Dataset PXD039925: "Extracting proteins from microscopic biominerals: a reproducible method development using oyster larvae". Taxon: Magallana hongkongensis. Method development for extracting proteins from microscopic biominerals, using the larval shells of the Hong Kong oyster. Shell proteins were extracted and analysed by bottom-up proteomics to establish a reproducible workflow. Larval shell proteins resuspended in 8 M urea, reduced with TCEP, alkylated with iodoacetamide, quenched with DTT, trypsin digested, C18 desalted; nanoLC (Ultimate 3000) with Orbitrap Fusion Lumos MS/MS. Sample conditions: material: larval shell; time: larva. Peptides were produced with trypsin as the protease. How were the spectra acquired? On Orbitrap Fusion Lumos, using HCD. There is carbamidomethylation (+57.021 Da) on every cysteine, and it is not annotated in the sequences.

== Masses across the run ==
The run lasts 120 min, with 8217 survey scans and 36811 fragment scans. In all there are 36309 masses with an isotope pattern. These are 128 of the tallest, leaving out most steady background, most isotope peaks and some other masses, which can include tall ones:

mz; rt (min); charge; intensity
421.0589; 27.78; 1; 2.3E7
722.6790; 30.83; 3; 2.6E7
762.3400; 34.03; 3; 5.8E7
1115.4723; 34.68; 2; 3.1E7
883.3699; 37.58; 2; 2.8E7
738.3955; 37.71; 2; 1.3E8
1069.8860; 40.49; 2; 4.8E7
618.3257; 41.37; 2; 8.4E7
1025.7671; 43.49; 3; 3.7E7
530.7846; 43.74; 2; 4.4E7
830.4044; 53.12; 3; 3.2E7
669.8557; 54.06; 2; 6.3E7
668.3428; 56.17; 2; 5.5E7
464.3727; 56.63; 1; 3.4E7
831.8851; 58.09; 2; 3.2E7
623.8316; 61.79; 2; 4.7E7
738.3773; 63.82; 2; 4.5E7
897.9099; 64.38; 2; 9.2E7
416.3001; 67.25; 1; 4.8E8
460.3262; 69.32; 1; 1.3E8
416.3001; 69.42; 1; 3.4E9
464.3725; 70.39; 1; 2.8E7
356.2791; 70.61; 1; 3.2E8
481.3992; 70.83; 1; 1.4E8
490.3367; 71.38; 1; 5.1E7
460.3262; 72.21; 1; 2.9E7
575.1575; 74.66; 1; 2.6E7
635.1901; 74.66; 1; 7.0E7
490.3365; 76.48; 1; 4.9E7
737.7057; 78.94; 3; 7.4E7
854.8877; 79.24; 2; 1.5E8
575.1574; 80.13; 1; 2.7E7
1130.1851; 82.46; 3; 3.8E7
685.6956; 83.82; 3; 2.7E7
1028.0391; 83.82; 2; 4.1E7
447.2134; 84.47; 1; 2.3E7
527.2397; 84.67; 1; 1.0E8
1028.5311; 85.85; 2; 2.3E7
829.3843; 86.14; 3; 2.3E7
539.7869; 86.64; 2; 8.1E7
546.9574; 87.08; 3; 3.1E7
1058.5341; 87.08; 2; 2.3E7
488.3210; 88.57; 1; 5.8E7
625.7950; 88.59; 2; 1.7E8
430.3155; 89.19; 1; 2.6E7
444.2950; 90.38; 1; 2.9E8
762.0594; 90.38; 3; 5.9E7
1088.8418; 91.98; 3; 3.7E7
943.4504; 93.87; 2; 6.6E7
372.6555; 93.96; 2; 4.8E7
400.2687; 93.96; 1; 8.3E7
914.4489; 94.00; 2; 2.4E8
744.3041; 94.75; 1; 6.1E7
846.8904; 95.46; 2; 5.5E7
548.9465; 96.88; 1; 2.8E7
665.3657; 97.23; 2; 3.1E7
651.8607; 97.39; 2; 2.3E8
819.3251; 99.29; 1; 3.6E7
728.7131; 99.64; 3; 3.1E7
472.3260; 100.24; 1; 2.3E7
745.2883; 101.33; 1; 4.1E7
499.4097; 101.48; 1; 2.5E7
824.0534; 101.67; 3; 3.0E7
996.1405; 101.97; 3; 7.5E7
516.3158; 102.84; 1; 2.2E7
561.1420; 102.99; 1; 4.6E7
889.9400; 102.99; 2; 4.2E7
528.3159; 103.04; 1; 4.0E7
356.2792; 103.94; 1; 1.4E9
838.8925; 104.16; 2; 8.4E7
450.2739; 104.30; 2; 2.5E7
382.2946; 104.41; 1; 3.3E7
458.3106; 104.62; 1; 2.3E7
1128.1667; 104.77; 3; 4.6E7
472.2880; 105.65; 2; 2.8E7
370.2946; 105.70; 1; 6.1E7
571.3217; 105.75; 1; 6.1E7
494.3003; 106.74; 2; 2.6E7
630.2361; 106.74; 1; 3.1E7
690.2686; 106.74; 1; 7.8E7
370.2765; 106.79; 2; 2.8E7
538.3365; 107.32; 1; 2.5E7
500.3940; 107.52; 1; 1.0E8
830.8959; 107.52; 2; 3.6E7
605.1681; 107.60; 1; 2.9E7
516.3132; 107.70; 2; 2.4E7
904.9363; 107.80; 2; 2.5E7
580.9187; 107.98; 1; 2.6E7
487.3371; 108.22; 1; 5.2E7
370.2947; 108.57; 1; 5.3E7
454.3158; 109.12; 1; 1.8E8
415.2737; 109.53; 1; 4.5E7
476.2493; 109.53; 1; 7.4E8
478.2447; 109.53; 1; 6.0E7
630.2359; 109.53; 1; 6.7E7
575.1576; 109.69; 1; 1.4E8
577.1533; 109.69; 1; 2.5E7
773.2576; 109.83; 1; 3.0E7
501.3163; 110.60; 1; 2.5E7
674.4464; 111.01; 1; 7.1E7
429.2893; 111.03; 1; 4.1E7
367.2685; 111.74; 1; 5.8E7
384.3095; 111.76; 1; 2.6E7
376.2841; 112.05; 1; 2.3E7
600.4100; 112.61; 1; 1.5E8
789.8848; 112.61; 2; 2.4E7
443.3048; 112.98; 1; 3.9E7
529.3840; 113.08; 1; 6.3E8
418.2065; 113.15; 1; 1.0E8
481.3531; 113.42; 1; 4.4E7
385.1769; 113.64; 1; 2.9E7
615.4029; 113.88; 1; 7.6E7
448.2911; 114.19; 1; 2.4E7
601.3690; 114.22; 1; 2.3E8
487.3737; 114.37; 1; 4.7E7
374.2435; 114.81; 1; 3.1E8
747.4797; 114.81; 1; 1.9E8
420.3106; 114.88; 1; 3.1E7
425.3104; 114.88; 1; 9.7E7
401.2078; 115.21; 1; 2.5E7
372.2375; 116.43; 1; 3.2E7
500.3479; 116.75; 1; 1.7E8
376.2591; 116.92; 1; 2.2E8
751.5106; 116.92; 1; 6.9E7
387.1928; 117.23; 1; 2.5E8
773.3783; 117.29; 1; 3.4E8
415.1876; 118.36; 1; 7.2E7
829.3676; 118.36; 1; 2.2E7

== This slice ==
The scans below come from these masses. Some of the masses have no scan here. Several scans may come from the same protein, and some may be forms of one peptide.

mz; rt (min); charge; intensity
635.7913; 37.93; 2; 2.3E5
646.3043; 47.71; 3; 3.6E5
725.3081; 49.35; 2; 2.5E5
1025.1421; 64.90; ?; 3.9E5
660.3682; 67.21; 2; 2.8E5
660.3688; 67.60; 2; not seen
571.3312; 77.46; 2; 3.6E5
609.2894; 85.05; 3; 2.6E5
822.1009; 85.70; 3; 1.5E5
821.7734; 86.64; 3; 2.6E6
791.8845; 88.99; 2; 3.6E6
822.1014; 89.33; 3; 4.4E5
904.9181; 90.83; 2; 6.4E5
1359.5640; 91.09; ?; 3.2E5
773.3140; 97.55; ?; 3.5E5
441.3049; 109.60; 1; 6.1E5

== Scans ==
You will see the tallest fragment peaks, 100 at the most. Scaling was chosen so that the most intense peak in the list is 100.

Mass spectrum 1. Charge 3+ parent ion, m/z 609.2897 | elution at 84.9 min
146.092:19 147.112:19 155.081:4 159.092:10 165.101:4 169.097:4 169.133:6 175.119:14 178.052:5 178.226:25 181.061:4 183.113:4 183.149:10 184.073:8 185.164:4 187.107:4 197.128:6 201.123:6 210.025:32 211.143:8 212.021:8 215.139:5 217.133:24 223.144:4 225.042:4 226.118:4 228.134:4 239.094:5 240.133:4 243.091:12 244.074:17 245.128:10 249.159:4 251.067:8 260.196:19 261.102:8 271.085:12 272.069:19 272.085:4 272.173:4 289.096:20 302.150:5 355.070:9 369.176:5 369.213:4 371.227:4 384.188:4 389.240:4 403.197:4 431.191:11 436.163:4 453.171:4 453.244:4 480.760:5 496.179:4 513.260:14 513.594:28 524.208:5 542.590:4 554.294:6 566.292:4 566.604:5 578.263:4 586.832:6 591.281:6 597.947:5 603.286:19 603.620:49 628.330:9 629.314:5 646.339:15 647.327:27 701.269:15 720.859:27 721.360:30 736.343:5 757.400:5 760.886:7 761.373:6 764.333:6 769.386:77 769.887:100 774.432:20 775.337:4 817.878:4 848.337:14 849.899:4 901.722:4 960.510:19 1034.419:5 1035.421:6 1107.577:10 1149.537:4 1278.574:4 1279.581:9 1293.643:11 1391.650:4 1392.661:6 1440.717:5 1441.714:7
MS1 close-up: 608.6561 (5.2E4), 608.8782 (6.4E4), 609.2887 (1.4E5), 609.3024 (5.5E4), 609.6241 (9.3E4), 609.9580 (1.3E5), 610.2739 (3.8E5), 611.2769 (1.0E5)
Identified fragments:
769.887 y12^2 isotope
769.386 y12^2
721.360 y11^2 isotope
720.859 y11^2
647.327 y10^2
217.133 int(PF-28)
289.096 b2
774.432 y6
260.196 y2
603.286 p-18^3
960.510 y7
147.112 y1
272.069 b2-17
646.339 y5
701.269 b6-18
513.260 y12^3
848.337 b7-18
271.085 b2-18
1293.643 y10
431.191 int(PFGE)
1107.577 y8
245.128 int(PF)
159.092 W immonium
628.330 y5-18
261.102 a2
1441.714 y11 isotope
764.333 int(PFGEFW)
554.294 y8^2
1035.421 b8-18 isotope
302.150 int(PFG)
480.760 y7^2
566.604 y13^3
1034.419 b8-18
1440.717 y11
629.314 y5-17
757.400 y6-17
371.227 y3-18
578.263 int(PFGEF)
389.240 y3
Best match: QCPFGEFWKQEELK (near certain, 99%)
From: Uncharacterized protein (A0A8W8LAI1, Magallana gigas)

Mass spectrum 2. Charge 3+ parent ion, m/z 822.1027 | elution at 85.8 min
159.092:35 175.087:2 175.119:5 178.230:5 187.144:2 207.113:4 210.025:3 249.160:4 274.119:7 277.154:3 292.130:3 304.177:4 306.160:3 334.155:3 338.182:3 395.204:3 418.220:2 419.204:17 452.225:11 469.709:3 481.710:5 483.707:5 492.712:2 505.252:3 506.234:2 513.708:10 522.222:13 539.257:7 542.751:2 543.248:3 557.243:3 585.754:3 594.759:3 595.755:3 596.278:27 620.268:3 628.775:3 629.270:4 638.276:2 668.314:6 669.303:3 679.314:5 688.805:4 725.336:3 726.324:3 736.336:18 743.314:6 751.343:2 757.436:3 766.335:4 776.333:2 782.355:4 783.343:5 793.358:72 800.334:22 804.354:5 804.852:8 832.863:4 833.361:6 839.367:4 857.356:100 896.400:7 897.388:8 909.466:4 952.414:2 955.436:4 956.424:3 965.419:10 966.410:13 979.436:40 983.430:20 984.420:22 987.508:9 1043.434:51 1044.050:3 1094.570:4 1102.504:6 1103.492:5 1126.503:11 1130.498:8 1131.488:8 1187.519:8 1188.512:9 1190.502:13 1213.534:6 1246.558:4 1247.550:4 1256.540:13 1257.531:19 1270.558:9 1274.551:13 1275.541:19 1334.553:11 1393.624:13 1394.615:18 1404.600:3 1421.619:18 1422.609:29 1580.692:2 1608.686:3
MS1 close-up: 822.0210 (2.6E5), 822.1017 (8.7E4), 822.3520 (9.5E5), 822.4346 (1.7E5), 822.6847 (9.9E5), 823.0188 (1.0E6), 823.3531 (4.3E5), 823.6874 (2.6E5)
Identified fragments: none made
Best match: unidentified

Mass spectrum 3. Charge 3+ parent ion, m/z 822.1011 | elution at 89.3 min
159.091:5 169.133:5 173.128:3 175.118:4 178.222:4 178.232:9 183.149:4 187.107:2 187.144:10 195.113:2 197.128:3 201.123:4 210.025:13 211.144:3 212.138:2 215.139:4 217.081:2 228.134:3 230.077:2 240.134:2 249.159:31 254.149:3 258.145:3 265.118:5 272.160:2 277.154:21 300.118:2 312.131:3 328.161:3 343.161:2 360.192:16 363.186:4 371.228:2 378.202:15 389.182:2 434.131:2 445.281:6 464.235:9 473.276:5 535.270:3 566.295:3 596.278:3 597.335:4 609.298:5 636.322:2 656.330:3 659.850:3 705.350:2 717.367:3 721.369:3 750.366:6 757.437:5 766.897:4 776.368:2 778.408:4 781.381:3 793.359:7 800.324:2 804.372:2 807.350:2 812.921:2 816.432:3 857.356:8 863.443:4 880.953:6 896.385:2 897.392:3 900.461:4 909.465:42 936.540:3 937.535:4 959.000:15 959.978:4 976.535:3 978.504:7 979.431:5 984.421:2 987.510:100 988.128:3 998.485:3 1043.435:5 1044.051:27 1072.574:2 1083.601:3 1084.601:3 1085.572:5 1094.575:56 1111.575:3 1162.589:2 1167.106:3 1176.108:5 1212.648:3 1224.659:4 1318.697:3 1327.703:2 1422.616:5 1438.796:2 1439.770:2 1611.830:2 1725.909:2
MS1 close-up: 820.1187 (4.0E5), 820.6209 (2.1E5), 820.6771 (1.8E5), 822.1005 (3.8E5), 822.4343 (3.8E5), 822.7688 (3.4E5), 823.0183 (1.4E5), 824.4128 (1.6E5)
Identified fragments:
987.510 y19^2
1094.575 y21^2
909.465 y17^2
249.159 a2
1044.051 y20^2
277.154 b2
360.192 b3-18
959.000 y18^2
378.202 b3
187.144 int(TI-28)
464.235 y4
978.504 y19-18^2
880.953 y16^2
750.366 y7
1085.572 y21-18^2
1176.108 y22^2
265.118 int(YT)
473.276 b4-18
363.186 y3
766.897 y14^2
900.461 y17-18^2
863.443 y8
215.139 int(TI)
976.535 y9
1318.697 y12
228.134 int(LN)
659.850 y12^2
254.149 int(TIG-18)
816.432 p-17^3
197.128 int(TI-18)
1167.106 y22-18^2
535.270 y5
717.367 y13^2
258.145 y2-18
217.081 int(SE)
636.322 y6
272.160 int(TIG)
371.228 int(TIGV)
1162.589 y11
Best match: LYTIGVGN(deam)LVDRGELLNTATSEK (very likely, 95%)
From: Uncharacterized protein (A0A8W8LAI1, Magallana gigas)

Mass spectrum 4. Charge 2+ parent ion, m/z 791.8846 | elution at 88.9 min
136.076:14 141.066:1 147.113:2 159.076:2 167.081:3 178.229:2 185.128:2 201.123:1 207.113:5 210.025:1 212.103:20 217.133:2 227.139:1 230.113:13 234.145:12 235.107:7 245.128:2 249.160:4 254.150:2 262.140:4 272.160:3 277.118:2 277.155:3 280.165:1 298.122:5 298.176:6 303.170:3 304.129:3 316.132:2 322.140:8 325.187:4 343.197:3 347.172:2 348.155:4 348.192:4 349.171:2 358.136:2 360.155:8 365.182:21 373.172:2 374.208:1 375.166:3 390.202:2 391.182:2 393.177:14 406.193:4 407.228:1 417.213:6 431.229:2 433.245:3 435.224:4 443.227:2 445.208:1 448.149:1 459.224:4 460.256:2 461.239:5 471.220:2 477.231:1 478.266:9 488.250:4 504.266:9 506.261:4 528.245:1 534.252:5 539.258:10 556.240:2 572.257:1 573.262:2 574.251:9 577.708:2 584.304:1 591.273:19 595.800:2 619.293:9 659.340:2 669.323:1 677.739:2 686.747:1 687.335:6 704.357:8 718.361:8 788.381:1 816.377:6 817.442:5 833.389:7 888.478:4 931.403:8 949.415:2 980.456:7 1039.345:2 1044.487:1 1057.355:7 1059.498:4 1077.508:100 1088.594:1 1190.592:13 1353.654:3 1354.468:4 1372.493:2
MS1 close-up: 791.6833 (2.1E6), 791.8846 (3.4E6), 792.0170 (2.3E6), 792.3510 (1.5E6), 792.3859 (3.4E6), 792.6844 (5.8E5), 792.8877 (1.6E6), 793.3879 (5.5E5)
Identified fragments:
1077.508 y9
365.182 a4
212.103 b3-18
393.177 b4
136.076 Y immonium
230.113 b3
1190.592 y10
539.258 y9^2
574.251 int(PFDVD)
504.266 y4
478.266 a5
619.293 y5
322.140 int(SAY)
718.361 y6
360.155 int(PFD)
833.389 y7
235.107 int(AY)
980.456 y8
687.335 int(PFDVDL)
207.113 int(AY-28)
459.224 int(PFDV)
435.224 int(SAYL)
506.261 b5
1059.498 y9-18
488.250 b5-18
249.160 int(YL-28)
348.192 int(AYL)
262.140 y2
304.129 int(SAY-18)
1353.654 y11
277.155 int(YL)
375.166 b4-18
159.076 b2
217.133 int(PF-28)
147.113 y1
373.172 y3-18
391.182 y3
595.800 y10^2
245.128 int(PF)
141.066 b2-18
374.208 int(YLP)
Best match: ASAYLPFDVDLEDK (near certain, 99%)
From: Uncharacterized protein (A0A8W8LAI1, Magallana gigas)

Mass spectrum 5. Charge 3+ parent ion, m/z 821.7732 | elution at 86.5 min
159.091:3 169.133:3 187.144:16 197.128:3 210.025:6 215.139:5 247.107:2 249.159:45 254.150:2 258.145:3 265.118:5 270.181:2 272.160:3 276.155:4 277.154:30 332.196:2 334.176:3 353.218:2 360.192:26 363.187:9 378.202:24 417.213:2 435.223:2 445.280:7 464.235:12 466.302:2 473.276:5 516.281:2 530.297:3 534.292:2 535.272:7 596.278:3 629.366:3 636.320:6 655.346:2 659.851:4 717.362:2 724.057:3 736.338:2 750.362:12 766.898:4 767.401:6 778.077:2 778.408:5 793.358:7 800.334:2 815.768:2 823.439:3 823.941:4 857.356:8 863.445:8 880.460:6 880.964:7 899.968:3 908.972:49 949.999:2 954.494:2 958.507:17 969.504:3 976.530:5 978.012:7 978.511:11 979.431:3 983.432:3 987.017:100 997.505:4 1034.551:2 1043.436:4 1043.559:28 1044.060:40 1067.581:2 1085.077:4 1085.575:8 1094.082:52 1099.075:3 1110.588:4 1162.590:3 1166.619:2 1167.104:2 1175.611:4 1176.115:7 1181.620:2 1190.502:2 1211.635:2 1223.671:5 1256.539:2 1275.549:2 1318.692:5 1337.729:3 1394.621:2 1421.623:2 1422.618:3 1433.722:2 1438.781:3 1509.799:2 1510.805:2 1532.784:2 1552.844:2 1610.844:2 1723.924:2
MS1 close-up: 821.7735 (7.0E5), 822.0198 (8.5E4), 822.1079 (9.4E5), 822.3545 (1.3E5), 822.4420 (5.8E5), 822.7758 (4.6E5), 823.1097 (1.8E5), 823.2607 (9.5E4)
Relative to scan 3, this peptide measures about 0.98 Da lighter. The peaks in common include that scan's y7, y8, y9, y11, y12, y12^2, y13^2 and y14^2. Moved by the same mass, divided by the ion's charge: that scan's y16^2 to 880.460, y17^2 to 908.972, y18^2 to 958.507, y19^2 to 987.017, y20^2 to 1043.559.
Identified fragments:
987.017 y19^2
1094.082 y21^2
908.972 y17^2
249.159 a2
1044.060 y20^2 isotope
277.154 b2
1043.559 y20^2
360.192 b3-18
378.202 b3
958.507 y18^2
187.144 int(TI-28)
464.235 y4
750.362 y7
978.511 y19-17^2
363.187 y3
1085.575 b21-18^2
863.445 y8
880.964 y16^2 isotope
535.272 y5
1176.115 y22^2 isotope
978.012 y19-18^2
767.401 y14^2 isotope
880.460 y16^2
636.320 y6
1318.692 y12
473.276 b4-18
215.139 int(TI)
976.530 y9
265.118 int(YT)
1175.611 y22^2
1085.077 y21-18^2
823.941 y15^2 isotope
659.851 y12^2
766.898 y14^2
276.155 y2
899.968 y17-18^2
272.160 int(TIG)
258.145 y2-18
1162.590 y11
823.439 y15^2
197.128 int(TI-18)
629.366 b6-18
530.297 b5-18
1167.104 y22-17^2
815.768 p-18^3
717.362 y13^2
435.223 int(YTIG)
247.107 int(YT-18)
1034.551 y20-18^2
949.999 y18-17^2
1166.619 y22-18^2
254.150 int(TIG-18)
270.181 int(IGV)
1532.784 y14
1433.722 y13
Best match: LYTIGVGNLVDRGELLNTATSEK (near certain, 99%)
From: Uncharacterized protein (A0A8W8LAI1, Magallana gigas)

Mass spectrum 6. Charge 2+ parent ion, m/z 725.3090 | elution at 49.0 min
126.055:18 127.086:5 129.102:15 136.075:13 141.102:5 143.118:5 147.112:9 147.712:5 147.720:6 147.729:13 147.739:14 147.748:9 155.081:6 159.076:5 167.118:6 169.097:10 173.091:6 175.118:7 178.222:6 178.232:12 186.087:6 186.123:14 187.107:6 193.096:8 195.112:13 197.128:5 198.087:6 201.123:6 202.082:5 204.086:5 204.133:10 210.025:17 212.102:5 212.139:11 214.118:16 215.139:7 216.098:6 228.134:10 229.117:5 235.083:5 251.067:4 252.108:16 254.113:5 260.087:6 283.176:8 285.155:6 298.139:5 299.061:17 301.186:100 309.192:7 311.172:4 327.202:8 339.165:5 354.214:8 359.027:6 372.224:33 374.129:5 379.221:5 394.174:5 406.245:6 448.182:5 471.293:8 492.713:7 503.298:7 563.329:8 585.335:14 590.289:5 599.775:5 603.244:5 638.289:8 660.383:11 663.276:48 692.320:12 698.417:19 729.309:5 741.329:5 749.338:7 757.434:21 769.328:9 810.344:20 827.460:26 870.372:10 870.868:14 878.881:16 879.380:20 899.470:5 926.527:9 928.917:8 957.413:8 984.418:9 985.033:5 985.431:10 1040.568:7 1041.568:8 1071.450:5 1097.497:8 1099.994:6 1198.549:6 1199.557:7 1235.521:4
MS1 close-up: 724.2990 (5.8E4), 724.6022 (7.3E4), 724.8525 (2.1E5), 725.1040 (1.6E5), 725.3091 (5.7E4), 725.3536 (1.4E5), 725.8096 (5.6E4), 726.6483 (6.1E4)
Identified fragments:
663.276 y6
810.344 y7
129.102 y1-18
136.075 Y immonium
769.328 b7-18
147.112 y1
957.413 y8
216.098 b3
198.087 b3-18
1071.450 y9
394.174 y3
159.076 b2
Best match: GTGYNFFPGDCSK (very likely, 90%)
From: Uncharacterized protein (A0A8W8LAI1, Magallana gigas)
Probable co-eluting peptide: NHKEEMSQLTGQNSGDVNVEINVAPGK (4+, m/z 724.60): y2 204.133, b2 252.108, y3 301.186, y4 372.224, y5 471.293, y6 585.335, b5 638.289, y7 698.417, y8 827.460, y9 926.527, b8 984.418, y10 1040.568, b9 1097.497, b10 1198.549

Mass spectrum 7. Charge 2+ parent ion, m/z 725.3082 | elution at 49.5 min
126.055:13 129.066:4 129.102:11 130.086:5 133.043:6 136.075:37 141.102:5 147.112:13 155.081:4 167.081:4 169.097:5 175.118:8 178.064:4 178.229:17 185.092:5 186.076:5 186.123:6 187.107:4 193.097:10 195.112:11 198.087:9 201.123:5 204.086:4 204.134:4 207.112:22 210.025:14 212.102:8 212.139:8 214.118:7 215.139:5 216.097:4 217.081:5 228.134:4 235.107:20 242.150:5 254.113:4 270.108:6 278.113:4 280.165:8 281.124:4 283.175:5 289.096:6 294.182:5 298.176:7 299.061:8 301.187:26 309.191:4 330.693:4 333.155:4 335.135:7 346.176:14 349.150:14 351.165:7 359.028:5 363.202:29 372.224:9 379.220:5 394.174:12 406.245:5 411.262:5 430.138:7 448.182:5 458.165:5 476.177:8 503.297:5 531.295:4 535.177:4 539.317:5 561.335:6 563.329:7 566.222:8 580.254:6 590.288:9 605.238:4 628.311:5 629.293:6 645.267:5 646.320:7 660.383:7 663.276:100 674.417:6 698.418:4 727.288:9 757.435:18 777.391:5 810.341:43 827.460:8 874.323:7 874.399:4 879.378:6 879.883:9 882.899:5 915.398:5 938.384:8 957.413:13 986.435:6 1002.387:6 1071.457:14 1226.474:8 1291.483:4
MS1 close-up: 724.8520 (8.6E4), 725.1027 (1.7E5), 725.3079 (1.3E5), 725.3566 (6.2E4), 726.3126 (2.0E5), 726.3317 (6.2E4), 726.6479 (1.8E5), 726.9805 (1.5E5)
The same precursor as scan 6. Shared peaks include that scan's b3, y1, y3, y6, y7, y8 and y9.
Identified fragments:
663.276 y6
810.341 y7
136.075 Y immonium
1071.457 y9
957.413 y8
147.112 y1
394.174 y3
129.102 y1-18
198.087 b3-18
476.177 b5-17
566.222 y5
335.135 int(GYN)
430.138 int(PGDC)
133.043 C(cam) immonium
270.108 int(PGD)
130.086 y1-17
645.267 y6-18
216.097 b3
Best match: GTGYNFFPGDCSK (near certain, 99%)
From: Uncharacterized protein (A0A8W8LAI1, Magallana gigas)
Probable co-eluting peptide: NHKEEMSQLTGQNSGDVNVEINVAPGK (4+, m/z 724.60): y2 204.134, y3 301.187, y4 372.224, y7 698.418, y8 827.460

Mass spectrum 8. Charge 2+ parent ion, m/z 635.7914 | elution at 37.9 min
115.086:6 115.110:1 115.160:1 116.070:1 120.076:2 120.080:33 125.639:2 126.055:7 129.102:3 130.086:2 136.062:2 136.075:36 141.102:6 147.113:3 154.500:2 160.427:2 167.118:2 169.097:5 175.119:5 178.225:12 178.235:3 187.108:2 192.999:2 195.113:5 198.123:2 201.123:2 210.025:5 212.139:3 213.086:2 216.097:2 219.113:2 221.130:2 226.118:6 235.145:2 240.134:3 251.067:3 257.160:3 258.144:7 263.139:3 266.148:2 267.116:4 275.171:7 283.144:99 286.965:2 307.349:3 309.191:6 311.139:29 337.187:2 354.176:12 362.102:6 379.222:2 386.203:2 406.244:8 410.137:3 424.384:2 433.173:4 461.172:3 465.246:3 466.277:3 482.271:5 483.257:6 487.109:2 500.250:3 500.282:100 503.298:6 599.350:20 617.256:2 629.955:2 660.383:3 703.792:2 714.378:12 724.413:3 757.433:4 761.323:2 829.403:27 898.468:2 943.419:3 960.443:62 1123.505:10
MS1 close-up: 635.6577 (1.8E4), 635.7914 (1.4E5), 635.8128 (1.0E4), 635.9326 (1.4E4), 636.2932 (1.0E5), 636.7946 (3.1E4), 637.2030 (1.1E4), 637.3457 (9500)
Identified fragments:
500.282 y4
283.144 a2
960.443 y8
136.075 Y immonium
120.080 F immonium
311.139 b2
829.403 y7
599.350 y5
354.176 int(PQQ)
714.378 y6
1123.505 y9
258.144 y2-17
275.171 y2
226.118 int(PQ)
362.102 int(MDD)
483.257 y4-17
482.271 y4-18
410.137 int(YMD)
461.172 int(MDDV)
129.102 y1-18
257.160 y2-18
943.419 y8-17
147.113 y1
198.123 int(PQ-28)
386.203 y3-17
130.086 y1-17
Best match: FYMDDVPQQK (near certain, 99%)
From: Uncharacterized protein (A0A8W8LAI1, Magallana gigas)

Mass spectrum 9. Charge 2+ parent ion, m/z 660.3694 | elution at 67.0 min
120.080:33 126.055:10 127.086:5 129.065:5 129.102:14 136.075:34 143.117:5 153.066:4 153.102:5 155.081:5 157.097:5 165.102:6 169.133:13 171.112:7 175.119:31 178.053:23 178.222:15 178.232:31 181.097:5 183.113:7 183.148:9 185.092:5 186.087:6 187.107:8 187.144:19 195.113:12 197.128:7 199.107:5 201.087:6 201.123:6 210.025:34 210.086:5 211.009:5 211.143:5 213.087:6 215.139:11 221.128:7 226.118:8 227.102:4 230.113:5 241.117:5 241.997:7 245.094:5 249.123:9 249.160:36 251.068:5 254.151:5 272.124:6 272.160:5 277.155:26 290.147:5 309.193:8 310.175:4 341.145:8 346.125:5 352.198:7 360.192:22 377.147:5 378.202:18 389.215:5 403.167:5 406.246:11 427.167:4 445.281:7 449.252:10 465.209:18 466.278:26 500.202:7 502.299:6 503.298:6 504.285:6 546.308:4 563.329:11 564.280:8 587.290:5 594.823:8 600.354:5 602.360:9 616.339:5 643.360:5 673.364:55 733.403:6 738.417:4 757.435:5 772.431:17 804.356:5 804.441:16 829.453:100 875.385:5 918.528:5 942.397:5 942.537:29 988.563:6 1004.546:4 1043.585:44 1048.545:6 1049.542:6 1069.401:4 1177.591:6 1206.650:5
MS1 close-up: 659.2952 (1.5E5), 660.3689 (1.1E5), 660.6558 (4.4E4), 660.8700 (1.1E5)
Against scan 5, the neutral mass is about 1143.57 Da lighter. Recurring here: scan 5's b2 and b3. Shifted by that mass: scan 5's y12 to 175.119 (y1 here), y13 to 290.147 (y2 here), y14 to 389.215 (y3 here).
Identified fragments:
829.453 y8
673.364 y6
1043.585 y10
249.160 a2
136.075 Y immonium
175.119 y1
942.537 y9
277.155 b2
360.192 b3-18
378.202 b3
772.431 y7
594.823 y11-18^2
502.299 y4
254.151 int(TIG-18)
272.160 int(TIG)
389.215 y3
1206.650 y11
616.339 y5
290.147 y2
Best match: LYTIGVGNLVDR (near certain, 99%)
From: Uncharacterized protein (A0A8W8LAI1, Magallana gigas)

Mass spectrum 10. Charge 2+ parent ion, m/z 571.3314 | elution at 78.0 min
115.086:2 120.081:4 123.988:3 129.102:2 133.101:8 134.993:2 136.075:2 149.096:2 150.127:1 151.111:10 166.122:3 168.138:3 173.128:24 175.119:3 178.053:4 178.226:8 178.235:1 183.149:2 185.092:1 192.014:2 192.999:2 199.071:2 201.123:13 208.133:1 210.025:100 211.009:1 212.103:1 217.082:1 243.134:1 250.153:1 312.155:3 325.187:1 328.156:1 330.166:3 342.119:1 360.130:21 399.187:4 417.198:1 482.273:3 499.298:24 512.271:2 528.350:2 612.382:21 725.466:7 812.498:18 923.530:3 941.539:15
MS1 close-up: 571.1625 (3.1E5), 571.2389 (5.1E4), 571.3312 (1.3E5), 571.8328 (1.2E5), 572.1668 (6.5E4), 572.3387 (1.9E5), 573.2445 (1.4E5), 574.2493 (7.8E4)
Identified fragments:
173.128 a2
499.298 y4
612.382 y5
812.498 y7
941.539 y8
201.123 b2
725.466 y6
399.187 b4-18
923.530 y8-18
330.166 b3
482.273 y4-17
175.119 y1
312.155 b3-18
512.271 b5-18
199.071 int(ES-18)
243.134 int(LE)
217.082 int(ES)
212.103 int(PN)
417.198 b4
325.187 int(LPN)
Best match: SLESILPNLR (near certain, 99%)
From: Uncharacterized protein (A0A8W8LAI1, Magallana gigas)

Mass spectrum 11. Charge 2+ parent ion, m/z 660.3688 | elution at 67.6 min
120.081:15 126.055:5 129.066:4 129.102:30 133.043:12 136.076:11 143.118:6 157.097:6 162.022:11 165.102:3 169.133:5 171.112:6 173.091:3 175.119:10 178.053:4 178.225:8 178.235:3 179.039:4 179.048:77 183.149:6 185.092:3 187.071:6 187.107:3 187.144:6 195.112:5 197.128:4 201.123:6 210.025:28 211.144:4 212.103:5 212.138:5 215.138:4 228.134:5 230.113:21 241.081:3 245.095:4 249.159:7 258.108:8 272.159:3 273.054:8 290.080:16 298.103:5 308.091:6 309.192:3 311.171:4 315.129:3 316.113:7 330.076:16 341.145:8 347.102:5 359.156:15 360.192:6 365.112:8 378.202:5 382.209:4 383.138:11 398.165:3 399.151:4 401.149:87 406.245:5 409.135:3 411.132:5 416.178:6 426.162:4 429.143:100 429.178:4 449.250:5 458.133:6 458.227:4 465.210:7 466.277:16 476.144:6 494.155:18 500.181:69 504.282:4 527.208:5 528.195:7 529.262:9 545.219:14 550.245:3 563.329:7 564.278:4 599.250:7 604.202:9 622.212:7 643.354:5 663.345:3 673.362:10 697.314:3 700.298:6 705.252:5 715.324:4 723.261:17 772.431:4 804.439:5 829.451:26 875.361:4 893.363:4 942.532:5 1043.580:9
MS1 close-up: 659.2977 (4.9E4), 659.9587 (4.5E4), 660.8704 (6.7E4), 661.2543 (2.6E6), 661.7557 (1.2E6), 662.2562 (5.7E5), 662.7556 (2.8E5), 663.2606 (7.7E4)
The same precursor as scan 9. Recurring here: that scan's b3, y1, y6, y7, y8, y9 and y10.
Identified fragments:
829.451 y8
136.076 Y immonium
175.119 y1
673.362 y6
1043.580 y10
249.159 a2
360.192 b3-18
378.202 b3
942.532 y9
772.431 y7
Best match: LYTIGVGNLVDR (very likely, 90%)
From: Uncharacterized protein (A0A8W8LAI1, Magallana gigas)

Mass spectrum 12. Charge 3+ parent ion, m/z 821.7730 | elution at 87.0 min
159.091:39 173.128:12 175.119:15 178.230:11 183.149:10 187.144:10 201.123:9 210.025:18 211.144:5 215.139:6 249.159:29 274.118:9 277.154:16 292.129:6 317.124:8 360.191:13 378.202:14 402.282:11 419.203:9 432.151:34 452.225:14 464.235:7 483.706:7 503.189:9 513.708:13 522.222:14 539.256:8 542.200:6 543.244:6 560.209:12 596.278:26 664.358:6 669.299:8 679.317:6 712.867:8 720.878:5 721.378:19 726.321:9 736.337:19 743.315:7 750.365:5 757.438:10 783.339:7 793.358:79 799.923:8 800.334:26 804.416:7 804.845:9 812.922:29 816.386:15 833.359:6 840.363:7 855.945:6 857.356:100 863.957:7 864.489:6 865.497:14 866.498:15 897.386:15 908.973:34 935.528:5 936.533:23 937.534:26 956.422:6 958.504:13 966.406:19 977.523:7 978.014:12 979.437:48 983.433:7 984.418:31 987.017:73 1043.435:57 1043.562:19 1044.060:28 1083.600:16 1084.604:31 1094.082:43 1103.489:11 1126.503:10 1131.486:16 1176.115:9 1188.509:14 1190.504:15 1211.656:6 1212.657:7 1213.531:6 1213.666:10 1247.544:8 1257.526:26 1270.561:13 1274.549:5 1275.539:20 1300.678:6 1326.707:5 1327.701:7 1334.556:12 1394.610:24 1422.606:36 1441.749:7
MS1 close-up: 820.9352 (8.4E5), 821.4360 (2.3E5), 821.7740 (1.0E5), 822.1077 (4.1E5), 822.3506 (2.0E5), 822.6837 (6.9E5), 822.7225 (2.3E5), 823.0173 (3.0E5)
Same precursor as scan 5 and at about the same time. Recurring here: scan 5's b3, y4, y7, y17^2, y18^2, y19^2, y20^2 and y21^2.
Identified fragments:
987.017 y19^2
1094.082 y21^2
908.973 y17^2
249.159 a2
1044.060 y20^2 isotope
1043.562 y20^2
277.154 b2
378.202 b3
360.191 b3-18
958.504 y18^2
978.014 y19-18^2
464.235 y4
1300.678 y12-18
750.365 y7
Best match: LYTIGVGNLVDRGELLNTATSEK (very likely, 90%)
From: Uncharacterized protein (A0A8W8LAI1, Magallana gigas)

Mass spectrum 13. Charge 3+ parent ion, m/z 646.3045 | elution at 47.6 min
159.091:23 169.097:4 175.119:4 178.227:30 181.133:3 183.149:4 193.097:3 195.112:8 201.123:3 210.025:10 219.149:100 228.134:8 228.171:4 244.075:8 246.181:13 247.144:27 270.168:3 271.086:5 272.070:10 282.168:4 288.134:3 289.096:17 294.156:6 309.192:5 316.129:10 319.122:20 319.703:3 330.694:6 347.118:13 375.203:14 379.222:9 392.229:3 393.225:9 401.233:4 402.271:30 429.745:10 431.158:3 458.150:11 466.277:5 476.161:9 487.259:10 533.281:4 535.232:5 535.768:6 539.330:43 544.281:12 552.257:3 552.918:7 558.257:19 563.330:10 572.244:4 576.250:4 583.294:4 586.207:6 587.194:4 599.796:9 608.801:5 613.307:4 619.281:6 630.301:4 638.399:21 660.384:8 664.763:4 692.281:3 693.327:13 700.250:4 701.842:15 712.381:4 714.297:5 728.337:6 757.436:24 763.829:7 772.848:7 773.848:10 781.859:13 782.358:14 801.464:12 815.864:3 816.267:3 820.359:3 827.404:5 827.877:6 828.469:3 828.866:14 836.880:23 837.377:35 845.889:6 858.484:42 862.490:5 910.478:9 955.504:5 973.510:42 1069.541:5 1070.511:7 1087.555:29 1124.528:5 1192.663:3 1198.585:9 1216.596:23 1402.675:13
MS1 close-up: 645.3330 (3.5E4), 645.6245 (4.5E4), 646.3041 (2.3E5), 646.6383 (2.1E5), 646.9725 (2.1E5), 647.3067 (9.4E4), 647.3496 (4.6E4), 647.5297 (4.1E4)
Identified fragments:
219.149 a2
539.330 y5
858.484 y8
973.510 y9
837.377 y14-18^2 isotope
402.271 y4
1087.555 y10
247.144 b2
159.091 W immonium
836.880 y14-18^2
1216.596 y11
638.399 y6
319.122 int(CW-28)
289.096 int(QC)
701.842 y12^2
782.358 y13^2 isotope
375.203 b3
693.327 y12-17^2
1402.675 y12
347.118 int(CW)
781.859 y13^2
246.181 y2
544.281 y10^2
801.464 y7
458.150 int(CWE-18)
316.129 int(WE)
487.259 y9^2
429.745 y8^2
599.796 y11-18^2
393.225 int(VHGV)
476.161 int(CWE)
1198.585 y11-18
228.134 int(VQ)
772.848 y13-18^2
845.889 y14^2
294.156 int(VHG)
535.768 y10-17^2
535.232 b4
608.801 y11^2
228.171 y2-18
401.233 y7^2
288.134 int(WE-28)
319.703 y6^2
270.168 y5^2
Best match: FVQCWENN(deam)GYVHGVVK (near certain, 99%)
From: Uncharacterized protein (A0A8W8LAI1, Magallana gigas)

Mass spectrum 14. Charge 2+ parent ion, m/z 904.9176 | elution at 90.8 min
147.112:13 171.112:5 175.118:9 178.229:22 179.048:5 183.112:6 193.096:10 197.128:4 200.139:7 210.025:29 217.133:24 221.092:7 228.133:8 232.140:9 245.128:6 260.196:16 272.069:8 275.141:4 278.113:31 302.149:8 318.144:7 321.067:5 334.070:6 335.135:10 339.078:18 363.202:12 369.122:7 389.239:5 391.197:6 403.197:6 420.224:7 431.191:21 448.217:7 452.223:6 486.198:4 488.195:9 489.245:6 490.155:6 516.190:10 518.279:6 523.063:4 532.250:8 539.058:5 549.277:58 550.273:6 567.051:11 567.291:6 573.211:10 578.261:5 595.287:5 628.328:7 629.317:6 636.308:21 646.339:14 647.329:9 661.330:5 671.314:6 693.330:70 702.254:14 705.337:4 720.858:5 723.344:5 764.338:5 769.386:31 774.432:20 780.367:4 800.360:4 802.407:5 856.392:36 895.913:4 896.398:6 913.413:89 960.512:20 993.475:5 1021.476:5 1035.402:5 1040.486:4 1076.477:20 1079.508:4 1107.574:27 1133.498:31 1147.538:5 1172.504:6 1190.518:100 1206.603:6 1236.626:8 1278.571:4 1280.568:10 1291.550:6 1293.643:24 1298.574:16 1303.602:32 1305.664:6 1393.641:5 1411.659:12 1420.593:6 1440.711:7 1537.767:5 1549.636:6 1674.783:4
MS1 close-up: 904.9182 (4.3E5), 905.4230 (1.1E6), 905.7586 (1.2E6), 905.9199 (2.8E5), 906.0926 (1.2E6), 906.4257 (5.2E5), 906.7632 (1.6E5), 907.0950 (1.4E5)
Compared with scan 1, the neutral mass is about 17.03 Da lighter. Recurring here: that scan's y6, y7, y8, y10, y10^2, y11, y11^2 and y12^2. Moved by the same mass: scan 1's b2 to 272.069.
Identified fragments:
769.386 y12^2
1107.574 y8
1293.643 y10
431.191 int(PFGE)
960.512 y7
774.432 y6
260.196 y2
702.254 b6
646.339 y5
147.112 y1
516.190 b4
573.211 b5
647.329 y10^2
488.195 a4
272.069 b2
302.149 int(PFG)
1236.626 y9
369.122 b3
628.328 y5-18
1440.711 y11
896.398 p-17^2
518.279 y4
629.317 y5-17
1291.550 b10
1549.636 b12
1420.593 b11
1035.402 b8
1537.767 y12
389.239 y3
764.338 int(PFGEFW)
578.261 int(PFGEF)
720.858 y11^2
895.913 p-18^2
Best match: (pyro)-QCPFGEFWKQEELK (near certain, 99%)
From: Uncharacterized protein (A0A8W8LAI1, Magallana gigas)

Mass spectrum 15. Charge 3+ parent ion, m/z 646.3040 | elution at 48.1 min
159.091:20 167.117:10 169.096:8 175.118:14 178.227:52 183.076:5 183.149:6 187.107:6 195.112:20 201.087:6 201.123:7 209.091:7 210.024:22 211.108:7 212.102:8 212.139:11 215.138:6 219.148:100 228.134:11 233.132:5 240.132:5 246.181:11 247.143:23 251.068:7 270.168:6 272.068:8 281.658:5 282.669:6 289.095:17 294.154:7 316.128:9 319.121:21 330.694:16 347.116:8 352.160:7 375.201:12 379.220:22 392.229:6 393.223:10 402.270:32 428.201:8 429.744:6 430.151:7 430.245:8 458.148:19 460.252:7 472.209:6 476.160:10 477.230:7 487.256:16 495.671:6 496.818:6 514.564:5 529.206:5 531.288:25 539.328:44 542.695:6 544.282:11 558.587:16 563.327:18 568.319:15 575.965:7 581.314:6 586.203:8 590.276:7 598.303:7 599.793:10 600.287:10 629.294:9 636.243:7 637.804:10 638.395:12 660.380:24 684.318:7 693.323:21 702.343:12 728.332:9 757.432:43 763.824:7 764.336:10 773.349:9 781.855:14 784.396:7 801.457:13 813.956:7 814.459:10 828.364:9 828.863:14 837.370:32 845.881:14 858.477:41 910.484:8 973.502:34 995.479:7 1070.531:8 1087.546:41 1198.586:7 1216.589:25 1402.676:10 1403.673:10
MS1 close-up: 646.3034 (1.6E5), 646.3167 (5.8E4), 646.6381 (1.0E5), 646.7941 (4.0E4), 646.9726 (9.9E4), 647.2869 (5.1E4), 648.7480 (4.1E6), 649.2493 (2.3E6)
Same precursor as scan 13 and at about the same time. Shared peaks include that scan's y9, y9^2, y10, y10^2, y11, y12, y13^2 and y14^2.
Identified fragments:
219.148 a2
539.328 y5
1087.546 y10
858.477 y8
973.502 y9
402.270 y4
1216.589 y11
247.143 b2
319.121 int(CW-28)
693.323 y12-17^2
159.091 W immonium
458.148 int(CWE-18)
289.095 int(QC)
487.256 y9^2
845.881 y14^2
781.855 y13^2
801.457 y7
638.395 y6
375.201 b3
544.282 y10^2
246.181 y2
228.134 int(VQ)
1403.673 y12 isotope
599.793 y11-18^2
476.160 int(CWE)
600.287 y11-17^2
1402.676 y12
393.223 int(VHGV)
316.128 int(WE)
347.116 int(CW)
1070.531 y10-17
294.154 int(VHG)
1198.586 y11-18
270.168 y5^2
429.744 y8^2
Best match: FVQCWENN(deam)GYVHGVVK (near certain, 99%)
From: Uncharacterized protein (A0A8W8LAI1, Magallana gigas)

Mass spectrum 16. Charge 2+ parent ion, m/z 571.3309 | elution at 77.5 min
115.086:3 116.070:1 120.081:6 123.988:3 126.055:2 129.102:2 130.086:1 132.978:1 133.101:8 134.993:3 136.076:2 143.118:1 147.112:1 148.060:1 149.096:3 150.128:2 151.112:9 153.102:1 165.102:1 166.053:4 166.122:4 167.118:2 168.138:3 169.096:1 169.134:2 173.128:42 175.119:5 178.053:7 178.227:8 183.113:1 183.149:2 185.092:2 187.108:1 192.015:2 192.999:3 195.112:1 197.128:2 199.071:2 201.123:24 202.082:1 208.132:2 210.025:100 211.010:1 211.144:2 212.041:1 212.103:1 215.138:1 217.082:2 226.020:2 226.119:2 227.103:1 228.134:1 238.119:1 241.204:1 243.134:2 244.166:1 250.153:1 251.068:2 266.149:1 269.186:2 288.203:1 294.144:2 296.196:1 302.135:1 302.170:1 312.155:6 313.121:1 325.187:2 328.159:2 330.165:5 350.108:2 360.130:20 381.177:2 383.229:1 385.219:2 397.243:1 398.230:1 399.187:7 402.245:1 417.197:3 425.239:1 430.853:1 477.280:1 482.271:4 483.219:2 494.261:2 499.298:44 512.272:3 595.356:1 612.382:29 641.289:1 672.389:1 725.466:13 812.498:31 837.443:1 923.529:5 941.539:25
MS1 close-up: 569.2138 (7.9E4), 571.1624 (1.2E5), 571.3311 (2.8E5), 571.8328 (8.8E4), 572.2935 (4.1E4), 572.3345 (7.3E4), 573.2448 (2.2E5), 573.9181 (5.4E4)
Same precursor as scan 10 and at about the same time. Recurring here: scan 10's b3, b4, y1, y4, y5, y6, y7 and y8.
Identified fragments:
499.298 y4
173.128 a2
812.498 y7
612.382 y5
941.539 y8
201.123 b2
725.466 y6
399.187 b4-18
312.155 b3-18
330.165 b3
175.119 y1
923.529 y8-18
482.271 y4-17
512.272 b5-18
417.197 b4
243.134 int(LE)
325.187 int(LPN)
183.149 int(LP-28)
217.082 int(ES)
211.144 int(LP)
199.071 int(ES-18)
385.219 y3-17
215.138 int(LE-28)
183.113 b2-18
288.203 y2
595.356 y5-17
402.245 y3
212.103 int(PN)
302.170 a3
228.134 int(NL)
Best match: SLESILPNLR (near certain, 99%)
From: Uncharacterized protein (A0A8W8LAI1, Magallana gigas)

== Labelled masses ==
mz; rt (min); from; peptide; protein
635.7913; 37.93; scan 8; FYMDDVPQQK; Uncharacterized protein (A0A8W8LAI1)
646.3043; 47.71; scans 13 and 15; FVQCWENN(deam)GYVHGVVK; Uncharacterized protein (A0A8W8LAI1)
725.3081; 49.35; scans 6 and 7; GTGYNFFPGDCSK; Uncharacterized protein (A0A8W8LAI1)
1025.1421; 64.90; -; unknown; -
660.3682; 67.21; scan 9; LYTIGVGNLVDR; Uncharacterized protein (A0A8W8LAI1)
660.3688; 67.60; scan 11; LYTIGVGNLVDR; Uncharacterized protein (A0A8W8LAI1)
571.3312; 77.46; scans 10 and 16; SLESILPNLR; Uncharacterized protein (A0A8W8LAI1)
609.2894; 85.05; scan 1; QCPFGEFWKQEELK; Uncharacterized protein (A0A8W8LAI1)
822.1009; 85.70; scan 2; unknown; -
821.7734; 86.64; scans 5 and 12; LYTIGVGNLVDRGELLNTATSEK; Uncharacterized protein (A0A8W8LAI1)
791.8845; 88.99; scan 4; ASAYLPFDVDLEDK; Uncharacterized protein (A0A8W8LAI1)
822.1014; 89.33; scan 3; LYTIGVGN(deam)LVDRGELLNTATSEK; Uncharacterized protein (A0A8W8LAI1)
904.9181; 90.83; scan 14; (pyro)-QCPFGEFWKQEELK; Uncharacterized protein (A0A8W8LAI1)
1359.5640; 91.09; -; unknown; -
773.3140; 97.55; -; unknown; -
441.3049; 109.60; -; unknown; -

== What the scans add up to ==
- Scans 1, 3, 4, 5, 6, 7, 8, 9, 10, 11, 12, 13, 14, 15 and 16: 8 peptides of Uncharacterized protein (A0A8W8LAI1, Magallana gigas). These scans cover residues 789-811, 821-830, 864-906, 995-1004 and 1040-1053 of its 2493 residues.